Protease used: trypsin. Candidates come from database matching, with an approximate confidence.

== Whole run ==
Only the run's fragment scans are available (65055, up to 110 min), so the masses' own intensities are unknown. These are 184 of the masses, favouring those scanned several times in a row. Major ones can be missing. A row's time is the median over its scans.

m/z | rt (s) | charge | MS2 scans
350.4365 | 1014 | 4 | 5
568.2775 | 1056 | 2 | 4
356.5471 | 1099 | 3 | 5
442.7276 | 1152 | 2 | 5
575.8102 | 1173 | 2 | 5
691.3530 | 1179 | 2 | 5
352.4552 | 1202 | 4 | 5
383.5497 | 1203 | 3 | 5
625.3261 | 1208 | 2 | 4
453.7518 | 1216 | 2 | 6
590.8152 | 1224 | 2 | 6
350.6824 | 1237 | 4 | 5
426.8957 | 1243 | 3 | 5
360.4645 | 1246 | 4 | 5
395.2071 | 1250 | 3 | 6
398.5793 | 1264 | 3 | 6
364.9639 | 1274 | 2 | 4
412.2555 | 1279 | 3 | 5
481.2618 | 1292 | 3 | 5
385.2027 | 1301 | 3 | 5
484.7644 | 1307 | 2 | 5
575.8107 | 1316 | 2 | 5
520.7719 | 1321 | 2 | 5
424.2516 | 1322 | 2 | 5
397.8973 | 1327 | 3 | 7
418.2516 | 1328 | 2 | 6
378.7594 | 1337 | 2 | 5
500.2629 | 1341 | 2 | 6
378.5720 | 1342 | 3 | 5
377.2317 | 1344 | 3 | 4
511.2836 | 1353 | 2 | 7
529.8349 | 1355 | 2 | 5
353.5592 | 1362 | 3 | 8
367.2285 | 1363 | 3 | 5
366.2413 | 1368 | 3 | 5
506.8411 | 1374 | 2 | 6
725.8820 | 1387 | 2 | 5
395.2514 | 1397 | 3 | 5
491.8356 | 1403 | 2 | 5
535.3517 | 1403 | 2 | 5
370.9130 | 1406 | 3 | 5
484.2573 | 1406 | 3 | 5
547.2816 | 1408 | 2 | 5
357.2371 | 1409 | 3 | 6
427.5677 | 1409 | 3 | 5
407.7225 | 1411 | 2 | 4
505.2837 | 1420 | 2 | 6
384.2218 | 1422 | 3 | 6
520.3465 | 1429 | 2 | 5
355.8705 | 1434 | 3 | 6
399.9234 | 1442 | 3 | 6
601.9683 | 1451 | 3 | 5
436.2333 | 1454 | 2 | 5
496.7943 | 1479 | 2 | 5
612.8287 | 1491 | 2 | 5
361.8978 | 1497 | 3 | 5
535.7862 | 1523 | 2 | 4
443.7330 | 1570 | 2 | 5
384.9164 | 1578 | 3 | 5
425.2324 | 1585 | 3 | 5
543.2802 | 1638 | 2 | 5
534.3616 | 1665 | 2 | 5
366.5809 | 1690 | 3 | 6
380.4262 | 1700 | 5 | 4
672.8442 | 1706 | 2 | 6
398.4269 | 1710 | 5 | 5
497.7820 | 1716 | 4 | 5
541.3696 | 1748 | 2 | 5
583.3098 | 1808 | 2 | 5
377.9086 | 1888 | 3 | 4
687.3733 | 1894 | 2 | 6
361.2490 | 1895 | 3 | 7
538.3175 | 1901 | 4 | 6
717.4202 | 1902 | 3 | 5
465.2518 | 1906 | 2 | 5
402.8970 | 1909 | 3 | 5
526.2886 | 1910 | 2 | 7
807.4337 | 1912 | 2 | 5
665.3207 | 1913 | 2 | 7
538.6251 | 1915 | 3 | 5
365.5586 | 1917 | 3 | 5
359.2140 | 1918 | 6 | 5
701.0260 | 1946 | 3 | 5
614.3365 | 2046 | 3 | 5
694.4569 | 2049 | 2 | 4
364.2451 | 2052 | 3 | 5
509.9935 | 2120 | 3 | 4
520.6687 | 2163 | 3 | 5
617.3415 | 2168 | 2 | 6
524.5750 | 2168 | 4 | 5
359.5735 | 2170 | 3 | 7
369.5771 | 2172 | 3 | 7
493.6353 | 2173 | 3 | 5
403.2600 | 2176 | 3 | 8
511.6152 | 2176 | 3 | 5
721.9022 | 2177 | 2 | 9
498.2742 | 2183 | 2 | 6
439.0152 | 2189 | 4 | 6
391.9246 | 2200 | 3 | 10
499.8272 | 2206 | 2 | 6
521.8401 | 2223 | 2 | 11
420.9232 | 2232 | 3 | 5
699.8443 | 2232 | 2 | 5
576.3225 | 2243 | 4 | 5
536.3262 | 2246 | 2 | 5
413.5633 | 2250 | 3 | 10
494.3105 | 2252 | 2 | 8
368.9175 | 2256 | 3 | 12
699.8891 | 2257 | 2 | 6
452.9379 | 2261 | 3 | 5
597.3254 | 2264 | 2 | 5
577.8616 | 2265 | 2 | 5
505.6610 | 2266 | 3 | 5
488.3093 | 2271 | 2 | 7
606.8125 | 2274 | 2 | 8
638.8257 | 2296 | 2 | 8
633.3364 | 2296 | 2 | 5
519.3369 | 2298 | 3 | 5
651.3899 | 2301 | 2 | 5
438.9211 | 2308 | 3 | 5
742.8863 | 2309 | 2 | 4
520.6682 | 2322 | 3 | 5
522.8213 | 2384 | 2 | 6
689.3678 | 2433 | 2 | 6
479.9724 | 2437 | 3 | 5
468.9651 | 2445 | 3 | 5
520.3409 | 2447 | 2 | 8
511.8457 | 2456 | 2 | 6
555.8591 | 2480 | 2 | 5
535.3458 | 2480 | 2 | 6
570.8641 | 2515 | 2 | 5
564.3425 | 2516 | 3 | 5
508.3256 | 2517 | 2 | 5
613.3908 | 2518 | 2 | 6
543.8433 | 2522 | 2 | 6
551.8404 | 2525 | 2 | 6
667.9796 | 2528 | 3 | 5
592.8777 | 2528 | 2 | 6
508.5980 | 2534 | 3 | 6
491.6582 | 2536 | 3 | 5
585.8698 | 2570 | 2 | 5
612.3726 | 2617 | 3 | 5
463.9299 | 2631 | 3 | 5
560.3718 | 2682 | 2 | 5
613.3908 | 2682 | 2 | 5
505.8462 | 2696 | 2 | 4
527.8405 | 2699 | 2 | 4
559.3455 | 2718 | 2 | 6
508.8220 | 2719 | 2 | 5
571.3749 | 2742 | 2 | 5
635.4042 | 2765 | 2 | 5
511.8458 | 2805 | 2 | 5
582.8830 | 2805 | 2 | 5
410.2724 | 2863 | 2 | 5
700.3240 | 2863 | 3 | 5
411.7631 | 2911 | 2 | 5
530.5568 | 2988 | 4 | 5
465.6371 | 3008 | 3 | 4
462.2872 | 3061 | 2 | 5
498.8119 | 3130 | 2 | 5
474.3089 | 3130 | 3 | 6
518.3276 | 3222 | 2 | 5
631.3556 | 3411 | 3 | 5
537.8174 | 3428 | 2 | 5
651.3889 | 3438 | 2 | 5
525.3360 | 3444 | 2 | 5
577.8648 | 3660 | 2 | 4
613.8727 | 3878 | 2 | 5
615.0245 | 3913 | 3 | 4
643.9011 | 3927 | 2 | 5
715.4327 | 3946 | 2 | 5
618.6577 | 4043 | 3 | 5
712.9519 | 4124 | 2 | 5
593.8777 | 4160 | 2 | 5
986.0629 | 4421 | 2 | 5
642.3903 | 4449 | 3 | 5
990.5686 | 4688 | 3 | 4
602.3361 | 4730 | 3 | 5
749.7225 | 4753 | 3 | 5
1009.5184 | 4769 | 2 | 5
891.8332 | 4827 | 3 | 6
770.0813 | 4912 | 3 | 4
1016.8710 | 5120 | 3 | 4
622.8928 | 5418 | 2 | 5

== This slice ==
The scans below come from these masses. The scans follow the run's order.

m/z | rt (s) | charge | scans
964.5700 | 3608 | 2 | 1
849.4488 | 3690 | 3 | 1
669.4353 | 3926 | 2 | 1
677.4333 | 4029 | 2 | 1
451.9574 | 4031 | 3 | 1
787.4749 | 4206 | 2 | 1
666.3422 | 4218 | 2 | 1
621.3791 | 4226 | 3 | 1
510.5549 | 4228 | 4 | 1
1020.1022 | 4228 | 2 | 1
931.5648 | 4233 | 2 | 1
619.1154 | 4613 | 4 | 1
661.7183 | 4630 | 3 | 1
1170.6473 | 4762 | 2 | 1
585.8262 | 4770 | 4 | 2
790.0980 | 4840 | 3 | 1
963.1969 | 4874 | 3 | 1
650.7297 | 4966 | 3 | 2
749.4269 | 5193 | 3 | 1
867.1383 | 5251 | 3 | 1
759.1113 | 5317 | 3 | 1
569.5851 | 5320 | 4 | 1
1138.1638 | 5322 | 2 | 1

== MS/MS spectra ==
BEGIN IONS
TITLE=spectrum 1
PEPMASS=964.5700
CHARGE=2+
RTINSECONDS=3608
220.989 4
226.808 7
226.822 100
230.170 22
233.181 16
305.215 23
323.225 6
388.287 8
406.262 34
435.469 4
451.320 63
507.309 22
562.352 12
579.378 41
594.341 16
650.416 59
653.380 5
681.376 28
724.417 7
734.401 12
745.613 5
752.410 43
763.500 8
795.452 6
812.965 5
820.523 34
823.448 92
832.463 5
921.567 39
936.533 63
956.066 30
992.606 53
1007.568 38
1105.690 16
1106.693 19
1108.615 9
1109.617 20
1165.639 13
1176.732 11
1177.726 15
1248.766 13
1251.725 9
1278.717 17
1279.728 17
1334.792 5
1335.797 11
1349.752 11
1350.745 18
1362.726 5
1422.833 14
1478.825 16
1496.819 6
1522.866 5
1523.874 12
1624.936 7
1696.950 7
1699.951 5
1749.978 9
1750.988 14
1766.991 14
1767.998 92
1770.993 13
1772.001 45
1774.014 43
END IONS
Interpretation: [TMTpro]-TTSSAAIATGLAQK[TMTpro]
Estimated probability: 99%
Competing matches: n/a
Assignments: 451.320 [y1] | 579.378 [y2] | 650.416 [y3] | 763.500 [y4] | 820.523 [y5] | 921.567 [y6] | 992.606 [y7] | 1105.690 [y8] | 1176.732 [y9] | 1334.792 [y11] | 1522.866 [y13] | 406.262 [b1] | 507.309 [b2] | 594.341 [b3] | 681.376 [b4] | 752.410 [b5] | 823.448 [b6] | 936.533 [b7] | 1007.568 [b8] | 1108.615 [b9] | 1165.639 [b10] | 1278.717 [b11] | 1349.752 [b12] | 562.352 [y2-NH3] | 734.401 [b5-H2O] | 653.380 [a4] | 724.417 [a5] | 795.452 [a6] | 305.215 [whole tag] | 1106.693 [y8 M+1] | 1177.726 [y9 M+1] | 1279.728 [b11 M+1] | 1350.745 [b12 M+1]

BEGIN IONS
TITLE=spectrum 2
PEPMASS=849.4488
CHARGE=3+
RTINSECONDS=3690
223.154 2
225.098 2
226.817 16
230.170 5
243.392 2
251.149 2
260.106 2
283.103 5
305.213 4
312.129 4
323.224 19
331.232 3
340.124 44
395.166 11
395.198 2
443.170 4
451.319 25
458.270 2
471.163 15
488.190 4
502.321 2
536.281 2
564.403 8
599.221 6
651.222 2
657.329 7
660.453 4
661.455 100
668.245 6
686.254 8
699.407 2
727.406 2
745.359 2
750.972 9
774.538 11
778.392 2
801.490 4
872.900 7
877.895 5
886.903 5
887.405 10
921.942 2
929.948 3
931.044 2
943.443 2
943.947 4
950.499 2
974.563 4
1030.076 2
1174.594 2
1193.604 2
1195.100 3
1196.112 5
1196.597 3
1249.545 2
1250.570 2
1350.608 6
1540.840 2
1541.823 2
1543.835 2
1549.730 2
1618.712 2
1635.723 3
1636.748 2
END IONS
Interpretation: [TMTpro]-QGGGGMQ[Ammonia-loss]SMQTPTSHLPIK[TMTpro]
Estimated probability: 10%
Competing matches: [TMTpro]-QGGGGMQSMQ[Ammonia-loss]TPTSHLPIK[TMTpro] 10%; [TMTpro]-Q[Ammonia-loss]GGGGMQSMQTPTSHLPIK[TMTpro] 10%
The doubt is over which residue is modified.
Assignments (top candidate): 451.319 [y1] | 564.403 [y2] | 661.455 [y3] | 331.232 [y3²⁺] | 774.538 [y4] | 1350.608 [b11] | 886.903 [b15²⁺] | 943.443 [b16²⁺] | 1618.712 [b14-NH3] | 877.895 [b15-H2O²⁺] | 536.281 [int. PTSHL] | 305.213 [whole tag] | 887.405 [b15²⁺ M+1] | 943.947 [b16²⁺ M+1]

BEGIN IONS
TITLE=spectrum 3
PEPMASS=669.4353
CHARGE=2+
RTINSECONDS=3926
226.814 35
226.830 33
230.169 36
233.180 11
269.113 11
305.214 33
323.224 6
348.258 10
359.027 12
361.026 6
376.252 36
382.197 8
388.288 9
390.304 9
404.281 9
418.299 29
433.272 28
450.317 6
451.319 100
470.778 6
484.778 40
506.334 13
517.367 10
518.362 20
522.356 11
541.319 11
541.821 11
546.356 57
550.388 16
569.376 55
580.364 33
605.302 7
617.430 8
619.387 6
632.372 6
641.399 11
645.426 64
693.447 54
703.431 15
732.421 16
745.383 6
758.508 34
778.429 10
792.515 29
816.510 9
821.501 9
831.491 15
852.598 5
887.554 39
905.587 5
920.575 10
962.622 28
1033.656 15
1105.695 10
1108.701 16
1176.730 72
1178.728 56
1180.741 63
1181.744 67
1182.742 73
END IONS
Interpretation: [TMTpro]-AGLVLEK[TMTpro]
Estimated probability: 99%
Competing matches: n/a
Assignments: 451.319 [y1] | 580.364 [y2] | 693.447 [y3] | 792.515 [y4] | 962.622 [y6] | 376.252 [b1] | 433.272 [b2] | 546.356 [b3] | 645.426 [b4] | 758.508 [b5] | 887.554 [b6] | 348.258 [a1] | 518.362 [a3] | 617.430 [a4] | 305.214 [whole tag]

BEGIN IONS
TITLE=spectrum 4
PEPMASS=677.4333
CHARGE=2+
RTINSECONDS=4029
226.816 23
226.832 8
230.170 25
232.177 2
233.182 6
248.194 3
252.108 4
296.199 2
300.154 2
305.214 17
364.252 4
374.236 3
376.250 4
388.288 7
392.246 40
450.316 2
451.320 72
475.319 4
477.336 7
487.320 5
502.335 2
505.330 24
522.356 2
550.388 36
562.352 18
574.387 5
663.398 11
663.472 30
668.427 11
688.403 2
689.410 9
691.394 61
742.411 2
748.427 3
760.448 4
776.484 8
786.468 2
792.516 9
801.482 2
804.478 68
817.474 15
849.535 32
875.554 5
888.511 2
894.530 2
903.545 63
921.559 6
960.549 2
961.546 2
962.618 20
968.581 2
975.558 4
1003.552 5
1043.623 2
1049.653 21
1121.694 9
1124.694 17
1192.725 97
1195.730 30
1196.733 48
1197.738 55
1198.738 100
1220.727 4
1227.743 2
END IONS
Interpretation: [TMTpro]-SLGELVK[TMTpro]
Estimated probability: 99%
Competing matches: n/a
Assignments: 451.320 [y1] | 550.388 [y2] | 663.472 [y3] | 792.516 [y4] | 849.535 [y5] | 962.618 [y6] | 392.246 [b1] | 505.330 [b2] | 562.352 [b3] | 691.394 [b4] | 804.478 [b5] | 903.545 [b6] | 487.320 [b2-H2O] | 786.468 [b5-H2O] | 364.252 [a1] | 477.336 [a2] | 663.398 [a4] | 776.484 [a5] | 875.554 [a6] | 668.427 [parent-H2O²⁺] | 300.154 [int. LGE] | 305.214 [whole tag]

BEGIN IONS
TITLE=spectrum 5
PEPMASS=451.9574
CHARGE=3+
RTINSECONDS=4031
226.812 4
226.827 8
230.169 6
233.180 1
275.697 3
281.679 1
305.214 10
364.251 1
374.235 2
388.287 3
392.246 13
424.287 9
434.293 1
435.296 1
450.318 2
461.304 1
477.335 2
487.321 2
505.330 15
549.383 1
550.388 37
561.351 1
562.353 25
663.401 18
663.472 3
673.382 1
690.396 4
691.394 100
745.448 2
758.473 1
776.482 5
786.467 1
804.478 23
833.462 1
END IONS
Same neutral mass as scan 4, in a different charge state and at about the same time. Recurring here: scan 4's b1, b2, b3, b4, b5, y2 and y3.
Interpretation: [TMTpro]-SLGELVK[TMTpro]
Estimated probability: 95%
Competing matches: n/a
Assignments: 550.388 [y2] | 275.697 [y2²⁺] | 663.472 [y3] | 392.246 [b1] | 505.330 [b2] | 562.353 [b3] | 691.394 [b4] | 804.478 [b5] | 434.293 [y1-NH3] | 487.321 [b2-H2O] | 673.382 [b4-H2O] | 786.467 [b5-H2O] | 364.251 [a1] | 477.335 [a2] | 663.401 [a4] | 776.482 [a5] | 305.214 [whole tag]

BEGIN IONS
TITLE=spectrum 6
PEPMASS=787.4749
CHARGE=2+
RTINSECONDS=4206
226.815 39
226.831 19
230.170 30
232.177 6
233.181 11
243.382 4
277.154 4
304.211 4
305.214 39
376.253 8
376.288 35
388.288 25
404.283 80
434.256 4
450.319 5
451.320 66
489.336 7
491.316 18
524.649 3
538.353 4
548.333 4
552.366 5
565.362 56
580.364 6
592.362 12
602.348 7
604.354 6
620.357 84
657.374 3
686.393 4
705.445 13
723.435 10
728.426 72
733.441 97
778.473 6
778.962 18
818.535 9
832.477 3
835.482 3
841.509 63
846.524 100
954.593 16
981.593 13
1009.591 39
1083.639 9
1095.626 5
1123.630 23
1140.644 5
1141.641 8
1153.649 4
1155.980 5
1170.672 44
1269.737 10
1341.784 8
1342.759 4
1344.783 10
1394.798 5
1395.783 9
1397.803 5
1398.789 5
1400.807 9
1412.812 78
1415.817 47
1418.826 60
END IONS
Interpretation: [TMTpro]-VSEILYNK[TMTpro]
Estimated probability: 99%
Competing matches: n/a
Assignments: 451.320 [y1] | 565.362 [y2] | 728.426 [y3] | 841.509 [y4] | 954.593 [y5] | 1083.639 [y6] | 1170.672 [y7] | 404.283 [b1] | 491.316 [b2] | 620.357 [b3] | 733.441 [b4] | 846.524 [b5] | 1009.591 [b6] | 1123.630 [b7] | 548.333 [y2-NH3] | 1153.649 [y7-NH3] | 602.348 [b3-H2O] | 376.288 [a1] | 592.362 [a3] | 705.445 [a4] | 818.535 [a5] | 981.593 [a6] | 778.473 [parent-H2O²⁺] | 778.962 [parent-NH3²⁺] | 277.154 [int. LY] | 305.214 [whole tag]

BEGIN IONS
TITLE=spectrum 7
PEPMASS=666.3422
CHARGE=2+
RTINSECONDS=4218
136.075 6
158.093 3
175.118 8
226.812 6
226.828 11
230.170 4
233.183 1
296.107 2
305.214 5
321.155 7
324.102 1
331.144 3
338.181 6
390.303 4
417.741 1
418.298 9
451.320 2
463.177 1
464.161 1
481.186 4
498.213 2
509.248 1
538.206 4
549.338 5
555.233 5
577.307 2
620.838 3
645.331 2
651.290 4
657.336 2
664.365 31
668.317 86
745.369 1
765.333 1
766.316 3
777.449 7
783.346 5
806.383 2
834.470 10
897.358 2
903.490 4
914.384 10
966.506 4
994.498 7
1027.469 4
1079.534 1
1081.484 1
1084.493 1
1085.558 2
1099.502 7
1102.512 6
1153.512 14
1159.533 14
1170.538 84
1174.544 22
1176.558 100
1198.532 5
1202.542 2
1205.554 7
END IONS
Interpretation: [TMTpro]-LMDLGC[Carbamidomethyl]YR
Estimated probability: 99%
Competing matches: n/a
Assignments: 175.118 [y1] | 338.181 [y2] | 498.213 [y3] | 555.233 [y4] | 668.317 [y5] | 783.346 [y6] | 914.384 [y7] | 418.298 [b1] | 549.338 [b2] | 664.365 [b3] | 777.449 [b4] | 834.470 [b5] | 994.498 [b6] | 158.093 [y1-NH3] | 321.155 [y2-NH3] | 481.186 [y3-NH3] | 538.206 [y4-NH3] | 651.290 [y5-NH3] | 765.333 [y6-H2O] | 766.316 [y6-NH3] | 897.358 [y7-NH3] | 390.303 [a1] | 966.506 [a6] | 657.336 [parent-H2O²⁺] | 296.107 [int. C[Carbamidomethyl]Y-CO] | 324.102 [int. C[Carbamidomethyl]Y] | 331.144 [int. LGC[Carbamidomethyl]] | 136.075 [immonium Y] | 305.214 [whole tag]

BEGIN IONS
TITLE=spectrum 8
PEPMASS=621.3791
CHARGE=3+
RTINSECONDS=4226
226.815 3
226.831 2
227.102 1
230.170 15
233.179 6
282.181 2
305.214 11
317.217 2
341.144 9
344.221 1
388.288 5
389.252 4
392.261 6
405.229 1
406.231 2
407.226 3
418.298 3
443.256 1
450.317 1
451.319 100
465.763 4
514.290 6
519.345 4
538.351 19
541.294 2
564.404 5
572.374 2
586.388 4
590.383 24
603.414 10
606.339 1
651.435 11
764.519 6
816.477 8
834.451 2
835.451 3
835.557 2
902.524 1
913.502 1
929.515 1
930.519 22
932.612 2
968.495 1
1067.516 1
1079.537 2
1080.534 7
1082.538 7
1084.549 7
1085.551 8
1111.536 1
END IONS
Interpretation: [TMTpro]-LTAPENPALLSK[TMTpro]
Estimated probability: 99%
Competing matches: n/a
Assignments: 451.319 [y1] | 538.351 [y2] | 651.435 [y3] | 764.519 [y4] | 835.557 [y5] | 932.612 [y6] | 418.298 [b1] | 519.345 [b2] | 590.383 [b3] | 816.477 [b5] | 930.519 [b6] | 317.217 [y3-H2O²⁺] | 572.374 [b3-H2O] | 913.502 [b6-NH3] | 902.524 [a6] | 227.102 [int. PE] | 282.181 [int. PAL] | 341.144 [int. PEN] | 305.214 [whole tag]

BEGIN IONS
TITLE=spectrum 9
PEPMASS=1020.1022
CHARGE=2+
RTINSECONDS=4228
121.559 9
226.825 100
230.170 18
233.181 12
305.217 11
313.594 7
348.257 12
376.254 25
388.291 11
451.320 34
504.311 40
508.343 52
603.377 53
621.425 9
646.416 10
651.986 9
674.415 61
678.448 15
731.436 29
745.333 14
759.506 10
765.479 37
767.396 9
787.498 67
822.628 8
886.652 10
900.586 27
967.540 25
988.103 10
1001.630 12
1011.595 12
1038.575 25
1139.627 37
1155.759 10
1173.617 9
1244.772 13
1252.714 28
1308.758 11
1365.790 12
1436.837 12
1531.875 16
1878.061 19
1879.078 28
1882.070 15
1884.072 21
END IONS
Interpretation: [TMTpro]-AQVAIITASDSGIGK[TMTpro]
Estimated probability: 99%
Competing matches: n/a
Assignments: 451.320 [y1] | 508.343 [y2] | 621.425 [y3] | 678.448 [y4] | 765.479 [y5] | 967.540 [y7] | 1038.575 [y8] | 1139.627 [y9] | 1252.714 [y10] | 1365.790 [y11] | 1436.837 [y12] | 376.254 [b1] | 504.311 [b2] | 603.377 [b3] | 674.415 [b4] | 787.498 [b5] | 900.586 [b6] | 1001.630 [b7] | 1531.875 [b13] | 348.257 [a1] | 759.506 [a5] | 1011.595 [parent-NH3²⁺] | 305.217 [whole tag]

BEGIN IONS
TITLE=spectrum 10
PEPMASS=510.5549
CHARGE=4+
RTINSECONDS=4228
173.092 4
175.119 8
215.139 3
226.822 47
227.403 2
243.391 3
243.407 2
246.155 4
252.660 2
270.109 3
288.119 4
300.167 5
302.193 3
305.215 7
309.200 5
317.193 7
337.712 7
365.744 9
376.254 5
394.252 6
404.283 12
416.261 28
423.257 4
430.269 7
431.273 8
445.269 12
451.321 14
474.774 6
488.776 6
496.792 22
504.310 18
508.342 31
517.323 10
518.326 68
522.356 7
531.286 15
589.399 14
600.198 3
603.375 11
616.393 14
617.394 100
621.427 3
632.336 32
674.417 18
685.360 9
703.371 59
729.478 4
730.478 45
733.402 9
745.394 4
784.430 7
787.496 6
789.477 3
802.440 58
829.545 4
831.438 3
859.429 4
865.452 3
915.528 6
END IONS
The same neutral mass as scan 9, in a different charge state and at about the same time. The peaks in common include that scan's b1, b2, b3, b4, b5, y1, y2 and y3.
Interpretation: [TMTpro]-AQVAIITASDSGIGK[TMTpro]
Estimated probability: 90%
Competing matches: n/a
Assignments: 451.321 [y1] | 508.342 [y2] | 621.427 [y3] | 376.254 [b1] | 504.310 [b2] | 603.375 [b3] | 674.417 [b4] | 787.496 [b5] | 305.215 [whole tag]

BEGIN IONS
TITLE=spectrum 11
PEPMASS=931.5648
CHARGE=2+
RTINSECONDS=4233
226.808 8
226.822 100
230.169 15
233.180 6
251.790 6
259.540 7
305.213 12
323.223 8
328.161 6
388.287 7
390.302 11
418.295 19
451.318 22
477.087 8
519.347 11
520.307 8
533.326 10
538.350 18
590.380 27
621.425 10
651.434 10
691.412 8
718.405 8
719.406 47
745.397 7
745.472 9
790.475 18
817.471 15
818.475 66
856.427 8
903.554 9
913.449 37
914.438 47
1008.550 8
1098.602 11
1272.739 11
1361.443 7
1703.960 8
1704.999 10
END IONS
The same neutral mass as scan 8, in a different charge state and at about the same time. The peaks in common include scan 8's b1, b2, b3, y1, y2 and y3.
Interpretation: [TMTpro]-LTAPENPALLSK[TMTpro]
Estimated probability: 99%
Competing matches: n/a
Assignments: 451.318 [y1] | 538.350 [y2] | 651.434 [y3] | 1272.739 [y9] | 418.295 [b1] | 519.347 [b2] | 590.380 [b3] | 1098.602 [b8] | 390.302 [a1] | 305.213 [whole tag]

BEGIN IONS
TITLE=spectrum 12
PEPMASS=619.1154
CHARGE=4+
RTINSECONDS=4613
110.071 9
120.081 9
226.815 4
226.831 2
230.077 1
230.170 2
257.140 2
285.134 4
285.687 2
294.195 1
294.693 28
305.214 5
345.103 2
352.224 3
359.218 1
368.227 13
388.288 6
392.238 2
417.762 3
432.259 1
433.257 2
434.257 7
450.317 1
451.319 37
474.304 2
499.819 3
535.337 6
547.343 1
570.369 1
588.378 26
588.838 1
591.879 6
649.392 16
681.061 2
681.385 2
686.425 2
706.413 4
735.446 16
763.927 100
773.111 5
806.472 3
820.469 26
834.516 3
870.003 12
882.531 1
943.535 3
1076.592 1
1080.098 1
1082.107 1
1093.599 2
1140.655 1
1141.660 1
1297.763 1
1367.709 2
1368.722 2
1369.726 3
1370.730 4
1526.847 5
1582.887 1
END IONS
Interpretation: [TMTpro]-EIRPVVALDGGDIVFHK[TMTpro]
Estimated probability: 99%
Competing matches: n/a
Assignments: 451.319 [y1] | 588.378 [y2] | 294.693 [y2²⁺] | 735.446 [y3] | 368.227 [y3²⁺] | 834.516 [y4] | 417.762 [y4²⁺] | 474.304 [y5²⁺] | 588.838 [y8²⁺] | 434.257 [b1] | 547.343 [b2] | 352.224 [b3²⁺] | 499.819 [b6²⁺] | 535.337 [b7²⁺] | 591.879 [b8²⁺] | 649.392 [b9²⁺] | 706.413 [b11²⁺] | 1526.847 [b12] | 763.927 [b12²⁺] | 820.469 [b13²⁺] | 870.003 [b14²⁺] | 943.535 [b15²⁺] | 570.369 [y2-H2O] | 392.238 [b4-NH3²⁺] | 882.531 [b5-NH3] | 230.077 [int. DGG] | 257.140 [int. FH-CO] | 285.134 [int. FH] | 345.103 [int. DGGD] | 110.071 [immonium H] | 120.081 [immonium F] | 305.214 [whole tag]

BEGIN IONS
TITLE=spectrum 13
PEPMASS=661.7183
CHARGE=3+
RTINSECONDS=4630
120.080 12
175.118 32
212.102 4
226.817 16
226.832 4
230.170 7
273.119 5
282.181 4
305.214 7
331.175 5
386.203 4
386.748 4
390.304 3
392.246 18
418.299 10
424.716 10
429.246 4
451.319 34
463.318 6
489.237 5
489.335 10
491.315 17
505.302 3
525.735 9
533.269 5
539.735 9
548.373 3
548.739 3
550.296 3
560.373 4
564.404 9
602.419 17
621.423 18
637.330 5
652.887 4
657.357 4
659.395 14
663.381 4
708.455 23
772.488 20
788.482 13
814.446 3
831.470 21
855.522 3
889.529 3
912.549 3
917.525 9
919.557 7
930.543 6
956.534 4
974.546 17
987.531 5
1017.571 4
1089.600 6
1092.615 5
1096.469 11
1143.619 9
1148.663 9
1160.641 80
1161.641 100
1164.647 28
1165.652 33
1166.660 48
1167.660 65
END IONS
Interpretation: [TMTpro]-IALGEEGPGFSGIK[TMTpro]
Estimated probability: 90%
Competing matches: [TMTpro]-LAIGEEGPGFSGLK[TMTpro] 10%
The I/L forms fit the peaks equally well.
Assignments (top candidate): 451.319 [y1] | 564.404 [y2] | 621.423 [y3] | 708.455 [y4] | 855.522 [y5] | 912.549 [y6] | 505.302 [y7²⁺] | 418.299 [b1] | 489.335 [b2] | 602.419 [b3] | 788.482 [b5] | 917.525 [b6] | 974.546 [b7] | 956.534 [b7-H2O] | 390.304 [a1] | 889.529 [a6] | 212.102 [int. GPG] | 120.080 [immonium F] | 305.214 [whole tag]
Further peaks fit a co-eluting peptide: [TMTpro]-SVPAIFLDR (2+), giving 175.118 [y1] | 491.315 [b2] | 550.296 [y4] | 663.381 [y5] | 772.488 [b5] | 831.470 [y7] | 919.557 [b6] | 930.543 [y8]

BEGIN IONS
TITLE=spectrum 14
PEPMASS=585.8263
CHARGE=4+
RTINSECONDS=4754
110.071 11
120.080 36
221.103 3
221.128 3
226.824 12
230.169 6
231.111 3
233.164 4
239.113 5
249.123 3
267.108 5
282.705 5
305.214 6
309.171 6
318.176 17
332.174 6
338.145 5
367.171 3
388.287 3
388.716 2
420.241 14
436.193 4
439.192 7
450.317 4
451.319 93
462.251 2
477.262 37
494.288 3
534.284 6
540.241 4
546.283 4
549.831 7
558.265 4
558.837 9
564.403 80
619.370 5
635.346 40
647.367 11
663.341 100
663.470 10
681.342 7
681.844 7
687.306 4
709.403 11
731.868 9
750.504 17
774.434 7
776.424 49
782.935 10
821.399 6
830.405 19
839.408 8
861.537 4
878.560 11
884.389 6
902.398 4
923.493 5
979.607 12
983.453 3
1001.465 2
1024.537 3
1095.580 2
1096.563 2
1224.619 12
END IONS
Interpretation: [TMTpro]-DGWLFTAEHTQSVLK[TMTpro]
Estimated probability: 99%
Competing matches: n/a
Assignments: 451.319 [y1] | 564.403 [y2] | 282.705 [y2²⁺] | 663.470 [y3] | 750.504 [y4] | 878.560 [y5] | 979.607 [y6] | 558.837 [y7²⁺] | 709.403 [y10²⁺] | 782.935 [y11²⁺] | 420.241 [b1] | 477.262 [b2] | 663.341 [b3] | 776.424 [b4] | 923.493 [b5] | 1024.537 [b6] | 1095.580 [b7] | 1224.619 [b8] | 681.342 [b9²⁺] | 731.868 [b10²⁺] | 839.408 [b12²⁺] | 861.537 [y5-NH3] | 549.831 [y7-H2O²⁺] | 830.405 [b12-H2O²⁺] | 635.346 [a3] | 221.103 [int. HT-H2O] | 221.128 [int. FT-CO] | 231.111 [int. FT-H2O] | 239.113 [int. HT] | 249.123 [int. FT] | 267.108 [int. EH] | 338.145 [int. AEH] | 367.171 [int. HTQ] | 439.192 [int. TAEH] | 110.071 [immonium H] | 120.080 [immonium F] | 305.214 [whole tag] | 681.844 [b9²⁺ M+1]

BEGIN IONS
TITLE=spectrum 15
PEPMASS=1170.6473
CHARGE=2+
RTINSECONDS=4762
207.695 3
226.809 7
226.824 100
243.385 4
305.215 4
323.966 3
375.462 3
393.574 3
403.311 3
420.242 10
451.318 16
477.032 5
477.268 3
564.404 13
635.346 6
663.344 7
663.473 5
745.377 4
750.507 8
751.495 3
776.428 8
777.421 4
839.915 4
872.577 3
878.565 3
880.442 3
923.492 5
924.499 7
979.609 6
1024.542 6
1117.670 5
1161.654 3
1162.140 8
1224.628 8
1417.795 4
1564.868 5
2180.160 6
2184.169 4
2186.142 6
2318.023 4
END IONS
Same neutral mass as scan 14, in a different charge state and at about the same time. The peaks in common include that scan's b6, b8, y1, y2, y3, y4, y5 and y6.
Interpretation: [TMTpro]-DGWLFTAEHTQSVLK[TMTpro]
Estimated probability: 99%
Competing matches: n/a
Assignments: 451.318 [y1] | 564.404 [y2] | 663.473 [y3] | 750.507 [y4] | 878.565 [y5] | 979.609 [y6] | 1417.795 [y10] | 1564.868 [y11] | 420.242 [b1] | 477.268 [b2] | 663.344 [b3] | 776.428 [b4] | 923.492 [b5] | 1024.542 [b6] | 1224.628 [b8] | 880.442 [b13-NH3²⁺] | 635.346 [a3] | 1162.140 [parent-NH3²⁺] | 305.215 [whole tag]

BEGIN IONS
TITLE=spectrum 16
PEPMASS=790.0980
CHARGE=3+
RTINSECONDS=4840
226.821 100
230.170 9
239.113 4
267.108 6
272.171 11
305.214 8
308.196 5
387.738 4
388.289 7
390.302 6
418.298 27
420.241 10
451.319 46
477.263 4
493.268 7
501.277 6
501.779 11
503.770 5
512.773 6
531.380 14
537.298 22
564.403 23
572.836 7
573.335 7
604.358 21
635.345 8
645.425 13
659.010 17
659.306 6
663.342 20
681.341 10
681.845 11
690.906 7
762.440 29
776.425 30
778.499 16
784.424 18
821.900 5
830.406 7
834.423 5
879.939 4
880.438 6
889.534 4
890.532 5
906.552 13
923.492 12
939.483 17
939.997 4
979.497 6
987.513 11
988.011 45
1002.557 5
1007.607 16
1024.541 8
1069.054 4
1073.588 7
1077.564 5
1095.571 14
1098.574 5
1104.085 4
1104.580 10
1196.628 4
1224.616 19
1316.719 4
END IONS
Against scan 15, this peptide measures about 27.99 Da heavier. The peaks in common include that scan's b2, b3, b4, b5, b6, b8, y1 and y2. Moved by the same mass: that scan's y4 to 778.499, y5 to 906.552, y6 to 1007.607.
Interpretation: [TMTpro]-DGWLFTAEHTQS[Formyl]VLK[TMTpro]
Estimated probability: 90%
Competing matches: n/a
Assignments: 451.319 [y1] | 564.403 [y2] | 778.499 [y4] | 906.552 [y5] | 1007.607 [y6] | 572.836 [y7²⁺] | 420.241 [b1] | 477.263 [b2] | 663.342 [b3] | 776.425 [b4] | 923.492 [b5] | 1024.541 [b6] | 1095.571 [b7] | 1224.616 [b8] | 681.341 [b9²⁺] | 889.534 [y5-NH3] | 1077.564 [b7-H2O] | 635.345 [a3] | 1196.628 [a8] | 784.424 [parent-NH3³⁺] | 305.214 [whole tag] | 573.335 [y7²⁺ M+1] | 681.845 [b9²⁺ M+1]

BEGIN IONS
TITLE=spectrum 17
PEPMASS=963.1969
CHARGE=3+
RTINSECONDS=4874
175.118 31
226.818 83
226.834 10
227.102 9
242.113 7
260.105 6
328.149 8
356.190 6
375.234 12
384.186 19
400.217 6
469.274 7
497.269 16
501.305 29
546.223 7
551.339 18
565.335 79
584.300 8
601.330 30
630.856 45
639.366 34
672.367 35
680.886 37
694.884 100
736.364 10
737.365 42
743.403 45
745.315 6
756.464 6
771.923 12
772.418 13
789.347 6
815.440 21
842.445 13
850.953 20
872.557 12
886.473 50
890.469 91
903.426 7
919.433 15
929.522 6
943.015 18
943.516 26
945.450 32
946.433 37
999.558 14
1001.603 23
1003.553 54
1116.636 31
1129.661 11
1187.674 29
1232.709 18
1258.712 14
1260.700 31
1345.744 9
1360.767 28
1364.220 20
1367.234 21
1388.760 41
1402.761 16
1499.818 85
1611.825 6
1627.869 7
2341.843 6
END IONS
Interpretation: [TMTpro]-RQALVEQMQPGSAALIFAAPEVTR
Estimated probability: 99%
Competing matches: n/a
Assignments: 175.118 [y1] | 375.234 [y3] | 601.330 [y5] | 672.367 [y6] | 743.403 [y7] | 890.469 [y8] | 1003.553 [y9] | 1116.636 [y10] | 1187.674 [y11] | 1258.712 [y12] | 1345.744 [y13] | 1402.761 [y14] | 1499.818 [y15] | 1627.869 [y16] | 872.557 [b5] | 1001.603 [b6] | 501.305 [b6²⁺] | 1129.661 [b7] | 565.335 [b7²⁺] | 1260.700 [b8] | 630.856 [b8²⁺] | 1388.760 [b9] | 694.884 [b9²⁺] | 771.923 [b11²⁺] | 815.440 [b12²⁺] | 850.953 [b13²⁺] | 886.473 [b14²⁺] | 943.015 [b15²⁺] | 999.558 [b16²⁺] | 584.300 [y5-NH3] | 756.464 [b4-NH3] | 842.445 [b13-NH3²⁺] | 1232.709 [a8] | 1360.767 [a9] | 227.102 [int. PE] | 242.113 [int. PGS] | 260.105 [int. QM] | 384.186 [int. PGSAA] | 497.269 [int. PGSAAL] | 772.418 [b11²⁺ M+1] | 943.516 [b15²⁺ M+1]

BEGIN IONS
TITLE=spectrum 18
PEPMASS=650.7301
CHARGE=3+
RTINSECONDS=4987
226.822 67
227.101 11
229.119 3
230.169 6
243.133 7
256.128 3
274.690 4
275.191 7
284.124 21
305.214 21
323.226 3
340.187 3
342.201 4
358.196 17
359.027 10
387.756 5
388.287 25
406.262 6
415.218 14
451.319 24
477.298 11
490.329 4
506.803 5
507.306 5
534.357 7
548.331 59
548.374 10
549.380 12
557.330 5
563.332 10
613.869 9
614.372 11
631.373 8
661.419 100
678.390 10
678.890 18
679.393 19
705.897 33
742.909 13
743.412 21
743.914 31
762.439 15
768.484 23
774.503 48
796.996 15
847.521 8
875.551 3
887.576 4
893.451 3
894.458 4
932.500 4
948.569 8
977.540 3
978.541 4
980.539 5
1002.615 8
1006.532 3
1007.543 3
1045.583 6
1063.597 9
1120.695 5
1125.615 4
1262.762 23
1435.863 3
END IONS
Interpretation: [TMTpro]-TAAILLDTK[TMTpro]GPEI
Estimated probability: 99%
Competing matches: n/a
Assignments: 358.196 [y3] | 415.218 [y4] | 847.521 [y5] | 948.569 [y6] | 1063.597 [y7] | 406.262 [b1] | 477.298 [b2] | 548.331 [b3] | 661.419 [b4] | 774.503 [b5] | 1002.615 [b7] | 768.484 [b9²⁺] | 796.996 [b10²⁺] | 243.133 [y2-H2O] | 340.187 [y3-H2O] | 1045.583 [y7-H2O] | 284.124 [int. GPE] | 342.201 [int. LLD] | 305.214 [whole tag]

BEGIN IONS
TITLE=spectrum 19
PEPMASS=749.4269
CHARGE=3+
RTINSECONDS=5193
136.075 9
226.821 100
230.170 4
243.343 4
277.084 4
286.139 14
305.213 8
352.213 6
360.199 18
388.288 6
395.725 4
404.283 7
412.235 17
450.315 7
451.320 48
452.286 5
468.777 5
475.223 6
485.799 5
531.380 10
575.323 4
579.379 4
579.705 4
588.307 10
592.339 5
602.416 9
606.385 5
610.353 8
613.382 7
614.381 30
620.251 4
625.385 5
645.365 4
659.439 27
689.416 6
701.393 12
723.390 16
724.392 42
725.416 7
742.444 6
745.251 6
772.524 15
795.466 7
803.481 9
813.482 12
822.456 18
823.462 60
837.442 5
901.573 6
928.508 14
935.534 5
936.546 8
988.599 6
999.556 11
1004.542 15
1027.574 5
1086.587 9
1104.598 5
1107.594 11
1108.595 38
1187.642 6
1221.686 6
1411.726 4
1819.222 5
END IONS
Interpretation: [TMTpro]-IIAGLESATSGQILLDGQR
Estimated probability: 99%
Competing matches: n/a
Assignments: 360.199 [y3] | 475.223 [y4] | 588.307 [y5] | 701.393 [y6] | 999.556 [y9] | 1086.587 [y10] | 1187.642 [y11] | 531.380 [b2] | 602.416 [b3] | 659.439 [b4] | 772.524 [b5] | 901.573 [b6] | 988.599 [b7] | 305.213 [whole tag]

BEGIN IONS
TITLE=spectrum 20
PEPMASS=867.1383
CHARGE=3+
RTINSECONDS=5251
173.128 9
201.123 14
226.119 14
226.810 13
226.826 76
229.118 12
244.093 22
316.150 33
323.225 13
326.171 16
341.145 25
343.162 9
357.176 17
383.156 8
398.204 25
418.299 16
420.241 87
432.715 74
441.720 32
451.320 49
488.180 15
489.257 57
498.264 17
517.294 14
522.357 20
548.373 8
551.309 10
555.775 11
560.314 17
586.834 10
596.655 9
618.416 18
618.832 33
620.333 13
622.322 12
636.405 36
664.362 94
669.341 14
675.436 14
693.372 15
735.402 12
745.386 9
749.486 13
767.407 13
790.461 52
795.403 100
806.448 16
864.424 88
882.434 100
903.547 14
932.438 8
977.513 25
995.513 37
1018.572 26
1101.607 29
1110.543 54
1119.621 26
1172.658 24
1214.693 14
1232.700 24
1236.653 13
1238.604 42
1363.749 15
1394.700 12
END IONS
Interpretation: [TMTpro]-LSLGDLDTLMPQDM[Oxidation]INAK[TMTpro]
Estimated probability: 95%
Competing matches: n/a
Assignments: 451.320 [y1] | 522.357 [y2] | 636.405 [y3] | 749.486 [y4] | 1236.653 [y8] | 618.832 [y8²⁺] | 418.299 [b1] | 618.416 [b3] | 675.436 [b4] | 790.461 [b5] | 903.547 [b6] | 1018.572 [b7] | 1119.621 [b8] | 1232.700 [b9] | 1363.749 [b10] | 1172.658 [y8-CH4SO] | 586.834 [y8-CH4SO²⁺] | 1101.607 [b8-H2O] | 1214.693 [b9-H2O] | 341.145 [int. PQD] | 488.180 [int. PQDM[Oxidation]]

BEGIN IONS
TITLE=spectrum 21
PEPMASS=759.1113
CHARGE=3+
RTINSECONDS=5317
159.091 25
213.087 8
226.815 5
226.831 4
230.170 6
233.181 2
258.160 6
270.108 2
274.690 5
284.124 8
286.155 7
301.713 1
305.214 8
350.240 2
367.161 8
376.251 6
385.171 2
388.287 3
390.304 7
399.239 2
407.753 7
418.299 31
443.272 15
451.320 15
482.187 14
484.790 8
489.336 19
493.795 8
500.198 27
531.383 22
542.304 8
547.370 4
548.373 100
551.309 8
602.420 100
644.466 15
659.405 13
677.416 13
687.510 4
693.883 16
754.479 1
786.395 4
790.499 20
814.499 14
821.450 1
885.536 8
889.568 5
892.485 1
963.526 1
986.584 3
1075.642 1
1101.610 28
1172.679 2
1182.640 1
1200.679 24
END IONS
Interpretation: [TMTpro]-ALLPDATDVWVIEPK[TMTpro]
Estimated probability: 99%
Competing matches: n/a
Assignments: 451.320 [y1] | 548.373 [y2] | 274.690 [y2²⁺] | 677.416 [y3] | 790.499 [y4] | 889.568 [y5] | 1075.642 [y6] | 376.251 [b1] | 489.336 [b2] | 602.420 [b3] | 814.499 [b5] | 885.536 [b6] | 986.584 [b7] | 1101.610 [b8] | 1200.679 [b9] | 659.405 [y3-H2O] | 1172.679 [a9] | 213.087 [int. PD] | 258.160 [int. VW-CO] | 284.124 [int. PDA] | 286.155 [int. VW] | 385.171 [int. PDAT] | 399.239 [int. WVI] | 500.198 [int. PDATD] | 159.091 [immonium W] | 305.214 [whole tag]

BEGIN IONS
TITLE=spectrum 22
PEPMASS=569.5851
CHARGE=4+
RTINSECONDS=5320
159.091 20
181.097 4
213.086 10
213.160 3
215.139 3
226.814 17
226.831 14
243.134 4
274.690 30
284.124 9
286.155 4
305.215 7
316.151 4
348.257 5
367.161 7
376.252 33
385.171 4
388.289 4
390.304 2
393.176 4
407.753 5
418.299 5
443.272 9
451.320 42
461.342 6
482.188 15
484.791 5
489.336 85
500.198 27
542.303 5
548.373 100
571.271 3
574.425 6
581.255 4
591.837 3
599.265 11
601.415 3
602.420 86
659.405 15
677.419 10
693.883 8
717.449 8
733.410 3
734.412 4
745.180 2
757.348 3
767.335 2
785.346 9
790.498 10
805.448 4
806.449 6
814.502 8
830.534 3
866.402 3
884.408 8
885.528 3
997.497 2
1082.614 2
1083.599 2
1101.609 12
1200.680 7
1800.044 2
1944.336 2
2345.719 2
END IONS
Same neutral mass as scan 21, at another charge and at about the same time. The peaks in common include that scan's b5, b8, b9, y1, y2, y2²⁺, y3 and y4.
Interpretation: [TMTpro]-ALLPDATDVWVIEPK[TMTpro]
Estimated probability: 99%
Competing matches: n/a
Assignments: 451.320 [y1] | 548.373 [y2] | 274.690 [y2²⁺] | 677.419 [y3] | 790.498 [y4] | 376.252 [b1] | 489.336 [b2] | 602.420 [b3] | 814.502 [b5] | 1101.609 [b8] | 1200.680 [b9] | 659.405 [y3-H2O] | 1083.599 [b8-H2O] | 348.257 [a1] | 461.342 [a2] | 574.425 [a3] | 213.086 [int. PD] | 213.160 [int. VI] | 215.139 [int. IE-CO] | 243.134 [int. IE] | 284.124 [int. PDA] | 286.155 [int. VW] | 316.151 [int. TDV] | 385.171 [int. PDAT] | 500.198 [int. PDATD] | 599.265 [int. PDATDV] | 159.091 [immonium W] | 305.215 [whole tag]

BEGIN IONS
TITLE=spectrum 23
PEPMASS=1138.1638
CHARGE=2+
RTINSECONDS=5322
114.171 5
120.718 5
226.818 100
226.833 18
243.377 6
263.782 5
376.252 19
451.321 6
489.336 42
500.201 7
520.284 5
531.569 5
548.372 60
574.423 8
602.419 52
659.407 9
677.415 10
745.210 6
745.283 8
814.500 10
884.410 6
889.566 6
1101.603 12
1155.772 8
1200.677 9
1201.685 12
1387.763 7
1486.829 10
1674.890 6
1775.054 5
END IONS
Same neutral mass as scan 21, in a different charge state and at about the same time. The peaks in common include scan 21's b3, b5, b8, b9, y1, y2, y3 and y5.
Interpretation: [TMTpro]-ALLPDATDVWVIEPK[TMTpro]
Estimated probability: 99%
Competing matches: n/a
Assignments: 451.321 [y1] | 548.372 [y2] | 677.415 [y3] | 889.566 [y5] | 376.252 [b1] | 489.336 [b2] | 602.419 [b3] | 814.500 [b5] | 1101.603 [b8] | 1200.677 [b9] | 659.407 [y3-H2O] | 574.423 [a3] | 500.201 [int. PDATD] | 1201.685 [b9 M+1]

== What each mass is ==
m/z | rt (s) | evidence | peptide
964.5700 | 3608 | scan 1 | [TMTpro]-TTSSAAIATGLAQK[TMTpro]
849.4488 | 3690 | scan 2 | [TMTpro]-QGGGGMQ[Ammonia-loss]SMQTPTSHLPIK[TMTpro] (only a guess)
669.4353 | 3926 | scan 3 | [TMTpro]-AGLVLEK[TMTpro]
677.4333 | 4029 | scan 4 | [TMTpro]-SLGELVK[TMTpro]
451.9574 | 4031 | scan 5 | [TMTpro]-SLGELVK[TMTpro]
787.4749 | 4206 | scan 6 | [TMTpro]-VSEILYNK[TMTpro]
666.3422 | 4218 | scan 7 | [TMTpro]-LMDLGC[Carbamidomethyl]YR
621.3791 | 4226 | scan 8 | [TMTpro]-LTAPENPALLSK[TMTpro]
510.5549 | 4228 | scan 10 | [TMTpro]-AQVAIITASDSGIGK[TMTpro]
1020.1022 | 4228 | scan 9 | [TMTpro]-AQVAIITASDSGIGK[TMTpro]
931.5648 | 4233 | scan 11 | [TMTpro]-LTAPENPALLSK[TMTpro]
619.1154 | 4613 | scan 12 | [TMTpro]-EIRPVVALDGGDIVFHK[TMTpro]
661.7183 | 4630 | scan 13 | [TMTpro]-IALGEEGPGFSGIK[TMTpro]
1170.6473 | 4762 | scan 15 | [TMTpro]-DGWLFTAEHTQSVLK[TMTpro]
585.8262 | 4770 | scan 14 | [TMTpro]-DGWLFTAEHTQSVLK[TMTpro]
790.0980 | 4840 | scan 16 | [TMTpro]-DGWLFTAEHTQS[Formyl]VLK[TMTpro]
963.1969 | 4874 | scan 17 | [TMTpro]-RQALVEQMQPGSAALIFAAPEVTR
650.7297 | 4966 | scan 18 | [TMTpro]-TAAILLDTK[TMTpro]GPEI
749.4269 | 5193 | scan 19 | [TMTpro]-IIAGLESATSGQILLDGQR
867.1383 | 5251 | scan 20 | [TMTpro]-LSLGDLDTLMPQDM[Oxidation]INAK[TMTpro]
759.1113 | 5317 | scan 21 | [TMTpro]-ALLPDATDVWVIEPK[TMTpro]
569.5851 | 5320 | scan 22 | [TMTpro]-ALLPDATDVWVIEPK[TMTpro]
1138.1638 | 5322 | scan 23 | [TMTpro]-ALLPDATDVWVIEPK[TMTpro]